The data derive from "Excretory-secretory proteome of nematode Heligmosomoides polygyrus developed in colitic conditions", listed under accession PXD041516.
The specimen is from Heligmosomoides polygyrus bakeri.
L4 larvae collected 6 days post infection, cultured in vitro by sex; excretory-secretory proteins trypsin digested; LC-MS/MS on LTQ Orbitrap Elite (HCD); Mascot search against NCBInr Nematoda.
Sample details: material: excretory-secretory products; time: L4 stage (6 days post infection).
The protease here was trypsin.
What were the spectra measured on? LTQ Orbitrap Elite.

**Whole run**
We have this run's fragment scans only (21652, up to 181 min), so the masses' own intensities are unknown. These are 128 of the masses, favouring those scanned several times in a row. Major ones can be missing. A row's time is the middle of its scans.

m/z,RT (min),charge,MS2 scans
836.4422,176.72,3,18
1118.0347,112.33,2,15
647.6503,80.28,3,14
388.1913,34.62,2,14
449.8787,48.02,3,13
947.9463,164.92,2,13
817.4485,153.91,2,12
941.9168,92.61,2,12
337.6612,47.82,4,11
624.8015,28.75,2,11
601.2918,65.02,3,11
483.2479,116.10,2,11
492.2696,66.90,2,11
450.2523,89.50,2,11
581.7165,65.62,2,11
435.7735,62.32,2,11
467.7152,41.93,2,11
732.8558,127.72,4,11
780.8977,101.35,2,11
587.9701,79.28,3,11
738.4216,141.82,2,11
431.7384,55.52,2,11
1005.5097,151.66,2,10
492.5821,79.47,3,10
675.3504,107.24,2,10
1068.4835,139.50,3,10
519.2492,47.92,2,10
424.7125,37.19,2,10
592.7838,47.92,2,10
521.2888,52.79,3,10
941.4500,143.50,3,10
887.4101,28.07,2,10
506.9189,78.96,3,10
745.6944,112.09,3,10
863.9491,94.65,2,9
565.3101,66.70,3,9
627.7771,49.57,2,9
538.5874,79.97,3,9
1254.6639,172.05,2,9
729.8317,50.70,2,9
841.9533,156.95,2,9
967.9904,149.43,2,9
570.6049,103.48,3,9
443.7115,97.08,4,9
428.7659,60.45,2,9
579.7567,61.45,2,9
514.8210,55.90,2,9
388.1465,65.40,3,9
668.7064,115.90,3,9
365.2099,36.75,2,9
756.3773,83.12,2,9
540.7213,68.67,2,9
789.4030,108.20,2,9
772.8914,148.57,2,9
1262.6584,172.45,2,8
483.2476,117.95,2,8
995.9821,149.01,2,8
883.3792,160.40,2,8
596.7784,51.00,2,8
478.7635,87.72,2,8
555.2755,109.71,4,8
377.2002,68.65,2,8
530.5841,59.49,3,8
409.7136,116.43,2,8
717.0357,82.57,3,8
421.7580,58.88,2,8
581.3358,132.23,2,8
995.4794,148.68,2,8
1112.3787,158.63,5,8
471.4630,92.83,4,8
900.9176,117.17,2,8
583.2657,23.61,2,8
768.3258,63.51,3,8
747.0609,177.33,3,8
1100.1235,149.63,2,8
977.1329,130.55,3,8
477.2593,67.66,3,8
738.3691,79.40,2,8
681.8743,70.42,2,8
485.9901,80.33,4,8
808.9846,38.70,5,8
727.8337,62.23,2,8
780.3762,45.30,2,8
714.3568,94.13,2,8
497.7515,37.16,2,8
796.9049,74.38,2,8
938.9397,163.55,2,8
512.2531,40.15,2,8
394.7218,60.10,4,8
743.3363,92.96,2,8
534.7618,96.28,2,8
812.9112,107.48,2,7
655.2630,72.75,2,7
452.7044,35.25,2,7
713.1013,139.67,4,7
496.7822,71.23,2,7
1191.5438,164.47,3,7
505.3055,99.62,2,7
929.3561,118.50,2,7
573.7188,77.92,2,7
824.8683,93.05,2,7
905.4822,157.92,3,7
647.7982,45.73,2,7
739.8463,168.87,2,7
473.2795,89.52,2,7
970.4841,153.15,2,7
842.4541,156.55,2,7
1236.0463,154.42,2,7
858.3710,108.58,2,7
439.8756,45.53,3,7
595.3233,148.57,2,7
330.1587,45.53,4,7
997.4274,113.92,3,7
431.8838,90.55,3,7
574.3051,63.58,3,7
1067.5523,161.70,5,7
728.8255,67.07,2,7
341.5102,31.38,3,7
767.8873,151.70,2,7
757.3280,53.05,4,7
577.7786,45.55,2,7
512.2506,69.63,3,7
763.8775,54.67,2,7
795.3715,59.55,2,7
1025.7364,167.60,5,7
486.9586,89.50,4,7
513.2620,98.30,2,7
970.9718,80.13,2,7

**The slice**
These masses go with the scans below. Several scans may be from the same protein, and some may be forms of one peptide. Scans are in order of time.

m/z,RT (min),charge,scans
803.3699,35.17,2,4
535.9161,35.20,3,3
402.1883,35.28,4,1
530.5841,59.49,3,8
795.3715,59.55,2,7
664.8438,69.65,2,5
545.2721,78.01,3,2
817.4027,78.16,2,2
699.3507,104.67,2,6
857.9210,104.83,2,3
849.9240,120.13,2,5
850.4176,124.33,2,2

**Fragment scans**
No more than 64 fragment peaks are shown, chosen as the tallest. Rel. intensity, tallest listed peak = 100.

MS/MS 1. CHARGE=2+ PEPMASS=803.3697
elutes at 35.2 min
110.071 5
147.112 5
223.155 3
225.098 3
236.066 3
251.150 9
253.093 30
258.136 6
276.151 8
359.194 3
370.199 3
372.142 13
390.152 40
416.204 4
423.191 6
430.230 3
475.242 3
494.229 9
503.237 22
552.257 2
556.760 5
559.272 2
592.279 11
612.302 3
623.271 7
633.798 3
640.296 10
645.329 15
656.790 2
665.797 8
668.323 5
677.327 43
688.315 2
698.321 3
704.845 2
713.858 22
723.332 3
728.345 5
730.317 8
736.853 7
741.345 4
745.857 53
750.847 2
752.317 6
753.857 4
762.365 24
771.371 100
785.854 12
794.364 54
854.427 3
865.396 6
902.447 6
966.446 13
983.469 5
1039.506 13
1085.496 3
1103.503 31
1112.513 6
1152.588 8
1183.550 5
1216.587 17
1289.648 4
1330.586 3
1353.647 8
Sequence: DHHLHTLEEAM(+15.99)EK
Reliability: 99%
Fragment assignments: immonium H 110.07 | y1+ 147.11 | int(HL-CO) 223.16 | a2+ 225.10 | int(HL) 251.15 | b2+ 253.09 | y3-CH4SO+ 359.19 | b3-H2O+ 372.14 | b3+ 390.15 | y3+ 423.19 | y4-CH4SO+ 430.23 | a4+ 475.24 | y4+ 494.23 | b4+ 503.24 | y9++ 552.26 | b9++ 556.76 | y5-CH4SO+ 559.27 | b10++ 592.28 | a5+ 612.30 | y5+ 623.27 | b5+ 640.30 | y11-CH4SO++ 645.33 | b11-H2O++ 656.79 | b11++ 665.80 | y11-H2O++ 668.32 | y11++ 677.33 | y6-CH4SO+ 688.32 | y12-CH4SO++ 713.86 | b6-H2O+ 723.33 | b12++ 730.32 | y12-H2O++ 736.85 | b6+ 741.35 | y12++ 745.86 | y6+ 752.32 | precursor-CH4SO++ 771.37 | precursor-H2O++ 794.36 | b7+ 854.43 | y7+ 865.40 | y8-CH4SO+ 902.45 | y8+ 966.45 | b8+ 983.47 | y9-CH4SO+ 1039.51 | y9-H2O+ 1085.50 | y9+ 1103.50 | b9+ 1112.51 | y10-CH4SO+ 1152.59 | b10+ 1183.55 | y10+ 1216.59 | y11-CH4SO+ 1289.65 | b11+ 1330.59 | y11+ 1353.65

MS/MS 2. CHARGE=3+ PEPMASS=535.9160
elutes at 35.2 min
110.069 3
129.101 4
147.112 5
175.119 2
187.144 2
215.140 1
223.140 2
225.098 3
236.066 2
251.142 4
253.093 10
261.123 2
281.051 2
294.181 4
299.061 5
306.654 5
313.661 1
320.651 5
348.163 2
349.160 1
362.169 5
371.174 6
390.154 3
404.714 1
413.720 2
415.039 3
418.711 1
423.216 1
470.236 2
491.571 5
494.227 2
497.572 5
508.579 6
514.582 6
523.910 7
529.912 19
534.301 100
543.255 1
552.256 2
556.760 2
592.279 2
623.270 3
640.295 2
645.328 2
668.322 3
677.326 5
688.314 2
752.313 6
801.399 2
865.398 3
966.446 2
Same neutral mass as scan 1, in a different charge state and at about the same time. Shared peaks include scan 1's y1+, y4+, y5+, y6+, y7+, y8+, y9++ and y11++.
Sequence: DHHLHTLEEAM(+15.99)EK
Reliability: 99%
Fragment assignments: immonium H 110.07 | y1-H2O+ 129.10 | y1+ 147.11 | a2+ 225.10 | b2+ 253.09 | b5++ 320.65 | b6-H2O++ 362.17 | b6++ 371.17 | b3+ 390.15 | b7-H2O++ 418.71 | y4+ 494.23 | y12+++ 497.57 | precursor-CH4SO+++ 514.58 | precursor-H2O+++ 529.91 | y9-H2O++ 543.26 | y9++ 552.26 | b9++ 556.76 | b10++ 592.28 | y5+ 623.27 | b5+ 640.30 | y11-CH4SO++ 645.33 | y11-H2O++ 668.32 | y11++ 677.33 | y6-CH4SO+ 688.31 | y6+ 752.31 | y7-CH4SO+ 801.40 | y7+ 865.40 | y8+ 966.45

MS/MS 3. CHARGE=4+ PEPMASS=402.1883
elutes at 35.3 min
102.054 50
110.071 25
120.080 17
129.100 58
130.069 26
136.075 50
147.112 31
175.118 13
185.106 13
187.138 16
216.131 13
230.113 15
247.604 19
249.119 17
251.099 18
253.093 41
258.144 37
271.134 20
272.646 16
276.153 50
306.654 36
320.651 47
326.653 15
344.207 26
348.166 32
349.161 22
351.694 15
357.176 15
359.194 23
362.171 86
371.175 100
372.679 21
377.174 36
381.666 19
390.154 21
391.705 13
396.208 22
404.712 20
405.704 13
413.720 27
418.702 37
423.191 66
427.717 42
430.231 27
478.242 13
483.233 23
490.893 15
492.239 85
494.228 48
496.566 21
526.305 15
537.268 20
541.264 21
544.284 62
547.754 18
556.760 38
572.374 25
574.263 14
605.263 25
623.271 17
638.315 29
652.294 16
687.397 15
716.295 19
The same neutral mass as scan 1, at another charge and at about the same time. Recurring here: scan 1's b2+, b3+, b9++, y1+, y3+, y4+ and y5+.
Sequence: DHHLHTLEEAM(+15.99)EK
Reliability: 99%
Fragment assignments: immonium E 102.05 | immonium H 110.07 | y2-NH3++ 130.07 | y1+ 147.11 | b2+ 253.09 | y2-H2O+ 258.14 | y2+ 276.15 | b5++ 320.65 | y3-CH4SO+ 359.19 | b6-H2O++ 362.17 | b6++ 371.18 | b3+ 390.15 | y3+ 423.19 | b7++ 427.72 | y4-CH4SO+ 430.23 | b8-H2O++ 483.23 | b8++ 492.24 | y4+ 494.23 | b9-H2O++ 547.75 | b9++ 556.76 | y5-H2O+ 605.26 | y5+ 623.27

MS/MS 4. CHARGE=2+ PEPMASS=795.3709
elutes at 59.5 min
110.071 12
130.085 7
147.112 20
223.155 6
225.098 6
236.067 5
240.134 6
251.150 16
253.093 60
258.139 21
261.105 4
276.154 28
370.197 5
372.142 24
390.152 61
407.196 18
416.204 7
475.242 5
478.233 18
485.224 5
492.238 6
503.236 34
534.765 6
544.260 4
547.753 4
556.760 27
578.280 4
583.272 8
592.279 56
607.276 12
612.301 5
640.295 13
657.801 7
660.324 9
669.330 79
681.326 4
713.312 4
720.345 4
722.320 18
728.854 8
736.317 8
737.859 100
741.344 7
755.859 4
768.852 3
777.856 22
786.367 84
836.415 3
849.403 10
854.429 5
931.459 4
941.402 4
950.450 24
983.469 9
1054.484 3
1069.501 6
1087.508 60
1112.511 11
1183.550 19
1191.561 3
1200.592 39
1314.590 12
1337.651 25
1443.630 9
Against scan 3, the neutral mass is about 16.00 Da lighter. Recurring here: that scan's b2+, b3+, b8++, b9++, y1+ and y2+. Moved by the same mass: scan 3's y3+ to 407.20, y4+ to 478.23, y5+ to 607.28.
Sequence: DHHLHTLEEAMEK
Reliability: 99%
Fragment assignments: immonium H 110.07 | y1-NH3+ 130.09 | y1+ 147.11 | int(HL-CO) 223.16 | a2+ 225.10 | int(HL) 251.15 | b2+ 253.09 | y2+ 276.15 | b3-H2O+ 372.14 | b3+ 390.15 | y3+ 407.20 | y7-H2O++ 416.20 | a4+ 475.24 | y4+ 478.23 | b4-H2O+ 485.22 | b8++ 492.24 | b4+ 503.24 | y9++ 544.26 | b9-H2O++ 547.75 | b9++ 556.76 | b10-H2O++ 583.27 | b10++ 592.28 | y5+ 607.28 | a5+ 612.30 | b5+ 640.30 | b11++ 657.80 | y11-H2O++ 660.32 | y11++ 669.33 | b12-H2O++ 713.31 | b12++ 722.32 | y12-H2O++ 728.85 | y6+ 736.32 | y12++ 737.86 | b6+ 741.34 | precursor-H2O++ 786.37 | b7-H2O+ 836.42 | y7+ 849.40 | b7+ 854.43 | y8+ 950.45 | b8+ 983.47 | y9-H2O+ 1069.50 | y9+ 1087.51 | b9+ 1112.51 | b10+ 1183.55 | y10+ 1200.59 | b11+ 1314.59 | y11+ 1337.65 | b12+ 1443.63

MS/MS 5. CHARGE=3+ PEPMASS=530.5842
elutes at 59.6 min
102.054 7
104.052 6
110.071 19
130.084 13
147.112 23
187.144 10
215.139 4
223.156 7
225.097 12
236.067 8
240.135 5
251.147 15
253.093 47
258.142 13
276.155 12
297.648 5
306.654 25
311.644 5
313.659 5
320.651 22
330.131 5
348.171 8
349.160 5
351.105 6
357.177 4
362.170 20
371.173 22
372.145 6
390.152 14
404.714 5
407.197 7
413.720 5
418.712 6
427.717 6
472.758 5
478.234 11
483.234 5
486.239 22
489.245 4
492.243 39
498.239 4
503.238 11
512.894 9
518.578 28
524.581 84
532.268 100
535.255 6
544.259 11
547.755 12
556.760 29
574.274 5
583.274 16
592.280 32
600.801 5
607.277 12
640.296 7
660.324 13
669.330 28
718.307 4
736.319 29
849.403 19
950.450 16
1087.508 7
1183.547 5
The same neutral mass as scan 4, in a different charge state and at about the same time. The peaks in common include that scan's y4+, y5+, y6+, y7+, y8+, y9+, y9++ and y11++.
Sequence: DHHLHTLEEAMEK
Reliability: 99%
Fragment assignments: immonium E 102.05 | immonium M 104.05 | immonium H 110.07 | y1-NH3+ 130.08 | y1+ 147.11 | int(TL-CO) 187.14 | int(TL) 215.14 | a2+ 225.10 | b2+ 253.09 | y2-H2O+ 258.14 | y2+ 276.16 | b5-H2O++ 311.64 | b5++ 320.65 | int(EEA) 330.13 | b6-H2O++ 362.17 | b6++ 371.17 | b3-H2O+ 372.15 | b3+ 390.15 | y3+ 407.20 | b7-H2O++ 418.71 | b7++ 427.72 | y4+ 478.23 | b8-H2O++ 483.23 | b8++ 492.24 | b4+ 503.24 | precursor-H2O+++ 524.58 | y9-H2O++ 535.26 | y9++ 544.26 | b9-H2O++ 547.76 | b9++ 556.76 | b10-H2O++ 583.27 | b10++ 592.28 | y10++ 600.80 | y5+ 607.28 | b5+ 640.30 | y11-H2O++ 660.32 | y11++ 669.33 | y6-H2O+ 718.31 | y6+ 736.32 | y7+ 849.40 | y8+ 950.45 | y9+ 1087.51 | b10+ 1183.55

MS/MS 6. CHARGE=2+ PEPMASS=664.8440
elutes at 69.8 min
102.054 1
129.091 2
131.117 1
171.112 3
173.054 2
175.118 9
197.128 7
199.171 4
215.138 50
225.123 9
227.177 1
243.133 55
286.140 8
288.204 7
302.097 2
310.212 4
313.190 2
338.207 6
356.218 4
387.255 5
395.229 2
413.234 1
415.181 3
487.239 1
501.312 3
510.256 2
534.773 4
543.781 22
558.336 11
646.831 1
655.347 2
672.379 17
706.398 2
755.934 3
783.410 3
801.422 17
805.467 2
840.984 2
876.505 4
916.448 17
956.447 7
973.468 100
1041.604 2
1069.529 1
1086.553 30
Sequence: ELIGDENGNVIR
Reliability: 99%
Fragment assignments: a1+ 102.05 | int(IG) 171.11 | int(GD) 173.05 | y1+ 175.12 | a2+ 215.14 | b2-H2O+ 225.12 | int(LI) 227.18 | b2+ 243.13 | int(IGD) 286.14 | y2+ 288.20 | int(GDE) 302.10 | b3-H2O+ 338.21 | b3+ 356.22 | b4-H2O+ 395.23 | b4+ 413.23 | int(IGDE) 415.18 | y9++ 487.24 | y4+ 501.31 | b5-H2O+ 510.26 | y10-H2O++ 534.77 | y10++ 543.78 | y5+ 558.34 | y6-NH3+ 655.35 | y6+ 672.38 | y7-H2O+ 783.41 | y7+ 801.42 | y8+ 916.45 | y9-NH3+ 956.45 | y9+ 973.47 | y10-NH3+ 1069.53 | y10+ 1086.55

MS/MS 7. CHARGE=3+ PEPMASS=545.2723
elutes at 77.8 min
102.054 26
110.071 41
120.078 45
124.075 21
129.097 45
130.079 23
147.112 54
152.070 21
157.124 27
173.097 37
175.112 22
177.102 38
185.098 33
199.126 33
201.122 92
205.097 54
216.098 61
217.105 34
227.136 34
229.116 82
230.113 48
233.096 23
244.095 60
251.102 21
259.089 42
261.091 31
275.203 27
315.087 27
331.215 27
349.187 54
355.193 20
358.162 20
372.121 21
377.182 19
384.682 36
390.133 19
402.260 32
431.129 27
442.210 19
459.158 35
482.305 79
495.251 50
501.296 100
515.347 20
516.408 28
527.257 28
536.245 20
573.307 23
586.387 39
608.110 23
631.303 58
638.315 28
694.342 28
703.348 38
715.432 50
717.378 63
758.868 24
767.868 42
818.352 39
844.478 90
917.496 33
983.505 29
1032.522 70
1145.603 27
Sequence: VEEMIDSITDPEKK
Reliability: 99%
Fragment assignments: immonium E 102.05 | y1+ 147.11 | a2+ 201.12 | b2+ 229.12 | y2+ 275.20 | b3+ 358.16 | int(EEM-H2O) 372.12 | int(EEM) 390.13 | y4+ 501.30 | y10++ 573.31 | y12-H2O++ 694.34 | y12++ 703.35 | y6+ 717.38 | y13-H2O++ 758.87 | y13++ 767.87 | y8+ 917.50 | y9+ 1032.52 | y10+ 1145.60

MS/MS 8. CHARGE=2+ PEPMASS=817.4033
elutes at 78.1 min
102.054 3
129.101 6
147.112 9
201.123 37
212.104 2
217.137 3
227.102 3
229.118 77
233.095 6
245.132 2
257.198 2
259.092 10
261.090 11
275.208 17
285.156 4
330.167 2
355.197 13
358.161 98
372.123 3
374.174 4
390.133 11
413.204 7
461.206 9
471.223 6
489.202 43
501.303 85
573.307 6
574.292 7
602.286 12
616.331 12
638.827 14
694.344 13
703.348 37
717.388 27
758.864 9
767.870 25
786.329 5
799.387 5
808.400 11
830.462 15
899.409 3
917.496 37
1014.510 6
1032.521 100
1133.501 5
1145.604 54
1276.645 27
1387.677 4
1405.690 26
Same neutral mass as scan 7, at another charge and at about the same time. The peaks in common include scan 7's y2+, y4+, y8+, y9+, y10+, y10++, y12++ and y13++.
Sequence: VEEMIDSITDPEKK
Reliability: 99%
Fragment assignments: immonium E 102.05 | y1-H2O+ 129.10 | y1+ 147.11 | a2+ 201.12 | int(MI-CO) 217.14 | int(PE) 227.10 | b2+ 229.12 | int(EM-CO) 233.10 | int(MI) 245.13 | y2-H2O+ 257.20 | int(EE) 259.09 | int(EM) 261.09 | y2+ 275.21 | a3+ 330.17 | int(PEK) 355.20 | b3+ 358.16 | int(EEM-H2O) 372.12 | int(EMI) 374.17 | int(EEM) 390.13 | a4+ 461.21 | b4+ 489.20 | y4+ 501.30 | y10++ 573.31 | a5+ 574.29 | b5+ 602.29 | y5+ 616.33 | y11++ 638.83 | y12-H2O++ 694.34 | y12++ 703.35 | y13-H2O++ 758.86 | y13++ 767.87 | b7-H2O+ 786.33 | precursor-H2O++ 808.40 | y7+ 830.46 | y8+ 917.50 | y9-H2O+ 1014.51 | y9+ 1032.52 | b10+ 1133.50 | y10+ 1145.60 | y11+ 1276.65 | y12-H2O+ 1387.68 | y12+ 1405.69

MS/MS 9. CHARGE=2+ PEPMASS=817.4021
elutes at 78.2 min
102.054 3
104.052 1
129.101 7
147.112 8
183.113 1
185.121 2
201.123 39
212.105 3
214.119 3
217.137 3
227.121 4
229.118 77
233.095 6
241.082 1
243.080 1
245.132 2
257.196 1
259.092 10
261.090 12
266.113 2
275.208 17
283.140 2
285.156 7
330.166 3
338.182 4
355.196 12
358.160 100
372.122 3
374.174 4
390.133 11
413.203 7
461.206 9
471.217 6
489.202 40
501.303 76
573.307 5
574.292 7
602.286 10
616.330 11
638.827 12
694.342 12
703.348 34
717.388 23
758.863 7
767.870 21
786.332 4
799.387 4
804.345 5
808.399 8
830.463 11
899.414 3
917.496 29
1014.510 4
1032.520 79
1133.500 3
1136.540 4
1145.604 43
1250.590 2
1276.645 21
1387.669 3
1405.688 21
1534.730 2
Same precursor as scan 8 and at about the same time. Recurring here: scan 8's y9+, y10+, y10++, y11+, y11++, y12+, y12++ and y13++.
Sequence: VEEMIDSITDPEKK
Reliability: 99%
Fragment assignments: immonium E 102.05 | immonium M 104.05 | y1-H2O+ 129.10 | y1+ 147.11 | a2+ 201.12 | int(MI-CO) 217.14 | b2+ 229.12 | int(EM-CO) 233.10 | int(EE-H2O) 241.08 | int(EM-H2O) 243.08 | int(MI) 245.13 | y2-H2O+ 257.20 | int(EE) 259.09 | int(EM) 261.09 | y2+ 275.21 | a3+ 330.17 | int(PEK) 355.20 | b3+ 358.16 | int(EEM-H2O) 372.12 | int(EMI) 374.17 | int(EEM) 390.13 | a4+ 461.21 | b4+ 489.20 | y4+ 501.30 | y10++ 573.31 | a5+ 574.29 | b5+ 602.29 | y5+ 616.33 | y11++ 638.83 | y12-H2O++ 694.34 | y12++ 703.35 | y13-H2O++ 758.86 | y13++ 767.87 | b7-H2O+ 786.33 | b7+ 804.35 | precursor-H2O++ 808.40 | y7+ 830.46 | b8-H2O+ 899.41 | y8+ 917.50 | y9-H2O+ 1014.51 | y9+ 1032.52 | b10+ 1133.50 | y10+ 1145.60 | y11+ 1276.65 | y12-H2O+ 1387.67 | y12+ 1405.69 | y13+ 1534.73

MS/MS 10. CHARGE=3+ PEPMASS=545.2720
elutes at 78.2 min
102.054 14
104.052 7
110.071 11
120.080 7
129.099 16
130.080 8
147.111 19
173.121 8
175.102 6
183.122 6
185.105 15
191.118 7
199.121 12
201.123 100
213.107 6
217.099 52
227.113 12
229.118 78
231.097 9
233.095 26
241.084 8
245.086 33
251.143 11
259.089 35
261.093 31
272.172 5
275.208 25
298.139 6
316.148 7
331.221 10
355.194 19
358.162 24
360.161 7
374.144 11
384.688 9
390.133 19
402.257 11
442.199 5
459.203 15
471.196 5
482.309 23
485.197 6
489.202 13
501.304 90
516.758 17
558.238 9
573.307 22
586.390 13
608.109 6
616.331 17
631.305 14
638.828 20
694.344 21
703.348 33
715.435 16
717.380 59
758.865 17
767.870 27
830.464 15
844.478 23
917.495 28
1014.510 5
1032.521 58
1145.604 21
Same precursor as scan 7 and at about the same time. Shared peaks include that scan's y4+, y6+, y8+, y9+, y10+, y10++, y12++ and y13++.
Sequence: VEEMIDSITDPEKK
Reliability: 99%
Fragment assignments: immonium E 102.05 | immonium M 104.05 | y1+ 147.11 | a2+ 201.12 | b2+ 229.12 | int(EM-CO) 233.10 | int(EM) 261.09 | y2+ 275.21 | int(IDS-H2O) 298.14 | int(IDS) 316.15 | b3+ 358.16 | int(MID) 360.16 | int(EEM) 390.13 | b4-H2O+ 471.20 | b4+ 489.20 | y4+ 501.30 | y10++ 573.31 | y5+ 616.33 | y11++ 638.83 | y12-H2O++ 694.34 | y12++ 703.35 | y6+ 717.38 | y13-H2O++ 758.87 | y13++ 767.87 | y7+ 830.46 | y8+ 917.50 | y9-H2O+ 1014.51 | y9+ 1032.52 | y10+ 1145.60

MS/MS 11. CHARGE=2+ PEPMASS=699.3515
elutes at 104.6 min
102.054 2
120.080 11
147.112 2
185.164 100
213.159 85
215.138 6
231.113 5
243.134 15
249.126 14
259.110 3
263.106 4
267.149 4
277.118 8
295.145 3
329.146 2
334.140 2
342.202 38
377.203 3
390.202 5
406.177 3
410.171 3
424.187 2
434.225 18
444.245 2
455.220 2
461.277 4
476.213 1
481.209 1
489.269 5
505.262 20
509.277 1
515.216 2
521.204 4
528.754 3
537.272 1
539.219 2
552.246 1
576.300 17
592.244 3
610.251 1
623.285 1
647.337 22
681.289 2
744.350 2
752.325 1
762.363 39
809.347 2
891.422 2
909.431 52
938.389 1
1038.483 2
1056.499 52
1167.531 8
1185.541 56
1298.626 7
Sequence: VLEFFDAAAGETK
Reliability: 99%
Fragment assignments: immonium E 102.05 | immonium F 120.08 | y1+ 147.11 | a2+ 185.16 | b2+ 213.16 | int(LE-CO) 215.14 | int(LE) 243.13 | int(EF-H2O) 259.11 | int(FF-CO) 267.15 | int(EF) 277.12 | int(FF) 295.15 | int(DAAA) 329.15 | int(FDA) 334.14 | b3+ 342.20 | y3+ 377.20 | int(LEF) 390.20 | int(EFF-H2O) 406.18 | int(FFD) 410.17 | int(EFF) 424.19 | y4+ 434.23 | y9++ 455.22 | a4+ 461.28 | int(FFDA) 481.21 | b4+ 489.27 | y5+ 505.26 | y10++ 528.75 | int(LEFF) 537.27 | y6+ 576.30 | y7+ 647.34 | y8-H2O+ 744.35 | y8+ 762.36 | y9-H2O+ 891.42 | y9+ 909.43 | y10-H2O+ 1038.48 | y10+ 1056.50 | y11-H2O+ 1167.53 | y11+ 1185.54 | y12+ 1298.63

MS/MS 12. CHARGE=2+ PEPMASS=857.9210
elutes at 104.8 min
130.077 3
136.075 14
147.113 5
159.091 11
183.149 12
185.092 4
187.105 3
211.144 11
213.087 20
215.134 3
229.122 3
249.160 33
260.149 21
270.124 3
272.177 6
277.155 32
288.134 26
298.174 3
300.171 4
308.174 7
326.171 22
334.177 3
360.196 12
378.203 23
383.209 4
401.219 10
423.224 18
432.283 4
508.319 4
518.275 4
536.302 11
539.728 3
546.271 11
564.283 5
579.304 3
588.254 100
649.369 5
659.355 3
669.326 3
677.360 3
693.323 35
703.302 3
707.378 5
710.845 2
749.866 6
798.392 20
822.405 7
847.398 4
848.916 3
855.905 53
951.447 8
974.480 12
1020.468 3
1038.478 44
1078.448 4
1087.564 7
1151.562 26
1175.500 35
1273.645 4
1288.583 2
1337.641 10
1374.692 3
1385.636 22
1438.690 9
Sequence: YLTWLSEDQM(+15.99)ATIK
Reliability: 99%
Fragment assignments: immonium Y 136.08 | y1+ 147.11 | immonium W 159.09 | a2+ 249.16 | b2+ 277.16 | b3-H2O+ 360.20 | b3+ 378.20 | int(LTW-H2O) 383.21 | int(LTW) 401.22 | y4+ 432.28 | b4-H2O+ 546.27 | b4+ 564.28 | a5+ 649.37 | b5-H2O+ 659.36 | y11++ 669.33 | b5+ 677.36 | y6+ 707.38 | y12-H2O++ 710.85 | y7+ 822.41 | precursor-H2O++ 848.92 | y8+ 951.45 | y9-CH4SO+ 974.48 | y9-H2O+ 1020.47 | y9+ 1038.48 | y10-CH4SO+ 1087.56 | y10+ 1151.56 | y11-CH4SO+ 1273.65 | y11+ 1337.64 | y12-CH4SO+ 1374.69 | y12+ 1438.69

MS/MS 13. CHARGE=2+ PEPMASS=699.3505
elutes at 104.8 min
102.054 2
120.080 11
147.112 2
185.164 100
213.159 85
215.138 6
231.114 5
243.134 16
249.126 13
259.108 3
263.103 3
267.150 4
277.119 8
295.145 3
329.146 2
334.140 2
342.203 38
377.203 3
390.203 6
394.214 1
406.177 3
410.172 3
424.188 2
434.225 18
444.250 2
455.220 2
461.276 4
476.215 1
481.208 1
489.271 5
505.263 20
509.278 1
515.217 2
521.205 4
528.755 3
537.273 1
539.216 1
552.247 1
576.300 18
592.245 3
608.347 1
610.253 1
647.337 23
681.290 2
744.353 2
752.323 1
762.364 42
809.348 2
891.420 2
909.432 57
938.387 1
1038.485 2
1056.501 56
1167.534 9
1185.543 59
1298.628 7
Same precursor as scan 11 and at about the same time. Recurring here: scan 11's y7+, y8+, y9+, y9++, y10+, y10++, y11+ and y12+.
Sequence: VLEFFDAAAGETK
Reliability: 99%
Fragment assignments: immonium E 102.05 | immonium F 120.08 | y1+ 147.11 | a2+ 185.16 | b2+ 213.16 | int(LE-CO) 215.14 | int(LE) 243.13 | int(EF-CO) 249.13 | int(EF-H2O) 259.11 | int(FD) 263.10 | int(FF-CO) 267.15 | int(EF) 277.12 | int(FF) 295.15 | int(DAAA) 329.15 | int(FDA) 334.14 | b3+ 342.20 | y3+ 377.20 | int(LEF) 390.20 | int(EFF-H2O) 406.18 | int(FFD) 410.17 | int(EFF) 424.19 | y4+ 434.23 | y9++ 455.22 | a4+ 461.28 | int(FFDA) 481.21 | b4+ 489.27 | y5+ 505.26 | y10++ 528.76 | int(LEFF) 537.27 | int(EFFD) 539.22 | y6+ 576.30 | y7+ 647.34 | y8-H2O+ 744.35 | y8+ 762.36 | y9-H2O+ 891.42 | y9+ 909.43 | y10-H2O+ 1038.49 | y10+ 1056.50 | y11-H2O+ 1167.53 | y11+ 1185.54 | y12+ 1298.63

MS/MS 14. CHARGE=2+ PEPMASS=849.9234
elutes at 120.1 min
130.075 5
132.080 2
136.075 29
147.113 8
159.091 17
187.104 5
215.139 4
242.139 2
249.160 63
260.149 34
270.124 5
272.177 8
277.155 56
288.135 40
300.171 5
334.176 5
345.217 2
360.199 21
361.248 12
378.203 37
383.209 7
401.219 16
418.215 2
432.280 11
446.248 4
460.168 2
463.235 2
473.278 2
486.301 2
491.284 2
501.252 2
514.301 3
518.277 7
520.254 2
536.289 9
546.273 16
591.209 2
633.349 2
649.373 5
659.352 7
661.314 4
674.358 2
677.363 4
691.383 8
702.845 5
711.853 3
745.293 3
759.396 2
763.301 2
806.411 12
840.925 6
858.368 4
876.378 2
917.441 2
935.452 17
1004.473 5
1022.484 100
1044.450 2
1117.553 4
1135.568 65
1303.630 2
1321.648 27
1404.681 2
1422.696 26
Against scan 12, the neutral mass is about 16.00 Da lighter. The peaks in common include scan 12's b2+, b3+, b5+, y1+ and y4+. Shifted by that mass: scan 12's y6+ to 691.38, y7+ to 806.41, y8+ to 935.45, y9+ to 1022.48, y10+ to 1135.57.
Sequence: YLTWLSEDQMATIK
Reliability: 99%
Fragment assignments: immonium Y 136.08 | y1+ 147.11 | immonium W 159.09 | int(LT) 215.14 | a2+ 249.16 | int(TW-H2O) 270.12 | int(WL-CO) 272.18 | b2+ 277.16 | int(TW) 288.14 | int(WL) 300.17 | y3+ 361.25 | b3+ 378.20 | int(LTW-H2O) 383.21 | int(LTW) 401.22 | y4+ 432.28 | int(SEDQ) 460.17 | int(LTWL) 514.30 | b4-H2O+ 546.27 | a5+ 649.37 | b5-H2O+ 659.35 | y6-NH3+ 674.36 | b5+ 677.36 | y6+ 691.38 | y12-H2O++ 702.85 | y12++ 711.85 | y13-H2O++ 759.40 | y7+ 806.41 | precursor-H2O++ 840.93 | y8-H2O+ 917.44 | y8+ 935.45 | y9-H2O+ 1004.47 | y9+ 1022.48 | y10-H2O+ 1117.55 | y10+ 1135.57 | y11-H2O+ 1303.63 | y11+ 1321.65 | y12-H2O+ 1404.68 | y12+ 1422.70

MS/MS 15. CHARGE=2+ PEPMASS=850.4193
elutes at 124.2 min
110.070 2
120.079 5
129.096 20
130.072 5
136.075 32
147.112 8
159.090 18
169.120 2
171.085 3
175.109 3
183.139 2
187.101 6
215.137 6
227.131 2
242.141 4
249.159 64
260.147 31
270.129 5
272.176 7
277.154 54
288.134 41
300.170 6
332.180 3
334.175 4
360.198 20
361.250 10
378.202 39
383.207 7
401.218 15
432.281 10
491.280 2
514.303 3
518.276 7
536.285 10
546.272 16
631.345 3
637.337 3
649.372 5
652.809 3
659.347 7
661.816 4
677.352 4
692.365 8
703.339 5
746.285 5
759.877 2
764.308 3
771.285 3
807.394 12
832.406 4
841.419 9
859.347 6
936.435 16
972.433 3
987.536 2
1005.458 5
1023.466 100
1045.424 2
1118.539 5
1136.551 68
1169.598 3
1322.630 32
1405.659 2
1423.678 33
Against scan 14, this peptide measures about 0.99 Da heavier. The peaks in common include that scan's b2+, b3+, y1+ and y4+. Shifted by that mass: that scan's y6+ to 692.37, y7+ to 807.39, y8+ to 936.44, y9+ to 1023.47, y10+ to 1136.55.
Sequence: YLTWLSEDQ(+0.98)MATIK
Reliability: 95%
Fragment assignments: immonium Y 136.08 | y1+ 147.11 | immonium W 159.09 | a2+ 249.16 | int(WL-CO) 272.18 | b2+ 277.15 | int(TW) 288.13 | int(WL) 300.17 | b3+ 378.20 | int(LTW-H2O) 383.21 | int(LTW) 401.22 | y4+ 432.28 | int(LTWL) 514.30 | b4-H2O+ 546.27 | y11-H2O++ 652.81 | y11++ 661.82 | y6+ 692.37 | y12-H2O++ 703.34 | y13-H2O++ 759.88 | y7+ 807.39 | y8+ 936.44 | y9-H2O+ 1005.46 | y9+ 1023.47 | y10-H2O+ 1118.54 | y10+ 1136.55 | y11+ 1322.63 | y12-H2O+ 1405.66 | y12+ 1423.68

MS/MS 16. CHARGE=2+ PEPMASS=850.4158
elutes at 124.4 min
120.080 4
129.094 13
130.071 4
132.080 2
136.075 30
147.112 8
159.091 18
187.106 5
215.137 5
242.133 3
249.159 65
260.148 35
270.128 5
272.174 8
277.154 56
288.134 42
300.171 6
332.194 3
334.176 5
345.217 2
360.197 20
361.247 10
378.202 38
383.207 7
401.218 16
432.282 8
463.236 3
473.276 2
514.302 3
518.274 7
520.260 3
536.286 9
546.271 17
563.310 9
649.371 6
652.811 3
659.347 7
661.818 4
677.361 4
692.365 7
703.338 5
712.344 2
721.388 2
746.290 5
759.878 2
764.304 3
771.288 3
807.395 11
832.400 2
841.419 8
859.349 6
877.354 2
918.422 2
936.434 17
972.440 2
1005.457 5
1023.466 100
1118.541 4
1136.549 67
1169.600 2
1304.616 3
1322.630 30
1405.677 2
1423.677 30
The same precursor as scan 15 and at about the same time. Shared peaks include scan 15's y6+, y7+, y8+, y9+, y10+, y11+, y11++ and y12+.
Sequence: YLTWLSEDQ(+0.98)MATIK
Reliability: 95%
Fragment assignments: immonium Y 136.08 | y1+ 147.11 | immonium W 159.09 | int(LT) 215.14 | a2+ 249.16 | int(WL-CO) 272.17 | b2+ 277.15 | int(TW) 288.13 | int(WL) 300.17 | y3+ 361.25 | b3+ 378.20 | int(LTW-H2O) 383.21 | int(LTW) 401.22 | y4+ 432.28 | int(LTWL) 514.30 | b4-H2O+ 546.27 | a5+ 649.37 | y11-H2O++ 652.81 | y11++ 661.82 | b5+ 677.36 | y6+ 692.37 | y12-H2O++ 703.34 | y12++ 712.34 | y13-H2O++ 759.88 | y7+ 807.40 | y8-H2O+ 918.42 | y8+ 936.43 | y9-H2O+ 1005.46 | y9+ 1023.47 | y10-H2O+ 1118.54 | y10+ 1136.55 | y11-H2O+ 1304.62 | y11+ 1322.63 | y12-H2O+ 1405.68 | y12+ 1423.68

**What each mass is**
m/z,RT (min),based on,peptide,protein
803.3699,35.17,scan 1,DHHLHTLEEAM(+15.99)EK,F-BAR domain-containing protein (A0A3P7ZEG5)
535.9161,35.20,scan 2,DHHLHTLEEAM(+15.99)EK,F-BAR domain-containing protein (A0A3P7ZEG5)
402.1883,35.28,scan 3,DHHLHTLEEAM(+15.99)EK,F-BAR domain-containing protein (A0A3P7ZEG5)
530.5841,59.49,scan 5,DHHLHTLEEAMEK,F-BAR domain-containing protein (A0A3P7ZEG5)
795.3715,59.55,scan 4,DHHLHTLEEAMEK,F-BAR domain-containing protein (A0A3P7ZEG5)
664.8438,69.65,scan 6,ELIGDENGNVIR,F-BAR domain-containing protein (A0A3P7ZEG5)
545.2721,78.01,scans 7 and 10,VEEMIDSITDPEKK,F-BAR domain-containing protein (A0A3P7ZEG5)
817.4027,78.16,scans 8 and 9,VEEMIDSITDPEKK,F-BAR domain-containing protein (A0A3P7ZEG5)
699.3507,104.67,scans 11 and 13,VLEFFDAAAGETK,F-BAR domain-containing protein (A0A3P7ZEG5)
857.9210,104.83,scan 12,YLTWLSEDQM(+15.99)ATIK,F-BAR domain-containing protein (A0A3P7ZEG5)
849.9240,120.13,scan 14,YLTWLSEDQMATIK,F-BAR domain-containing protein (A0A3P7ZEG5)
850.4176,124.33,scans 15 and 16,YLTWLSEDQ(+0.98)MATIK,F-BAR domain-containing protein (A0A3P7ZEG5)

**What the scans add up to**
- Scans 1, 2, 3, 4, 5, 6, 7, 8, 9, 10, 11, 12, 13, 14, 15 and 16: 5 peptides of F-BAR domain-containing protein (HPBE_LOCUS9834, A0A3P7ZEG5). These scans cover residues 642-655, 677-703, 718-730 and 747-758 of its 1629 residues.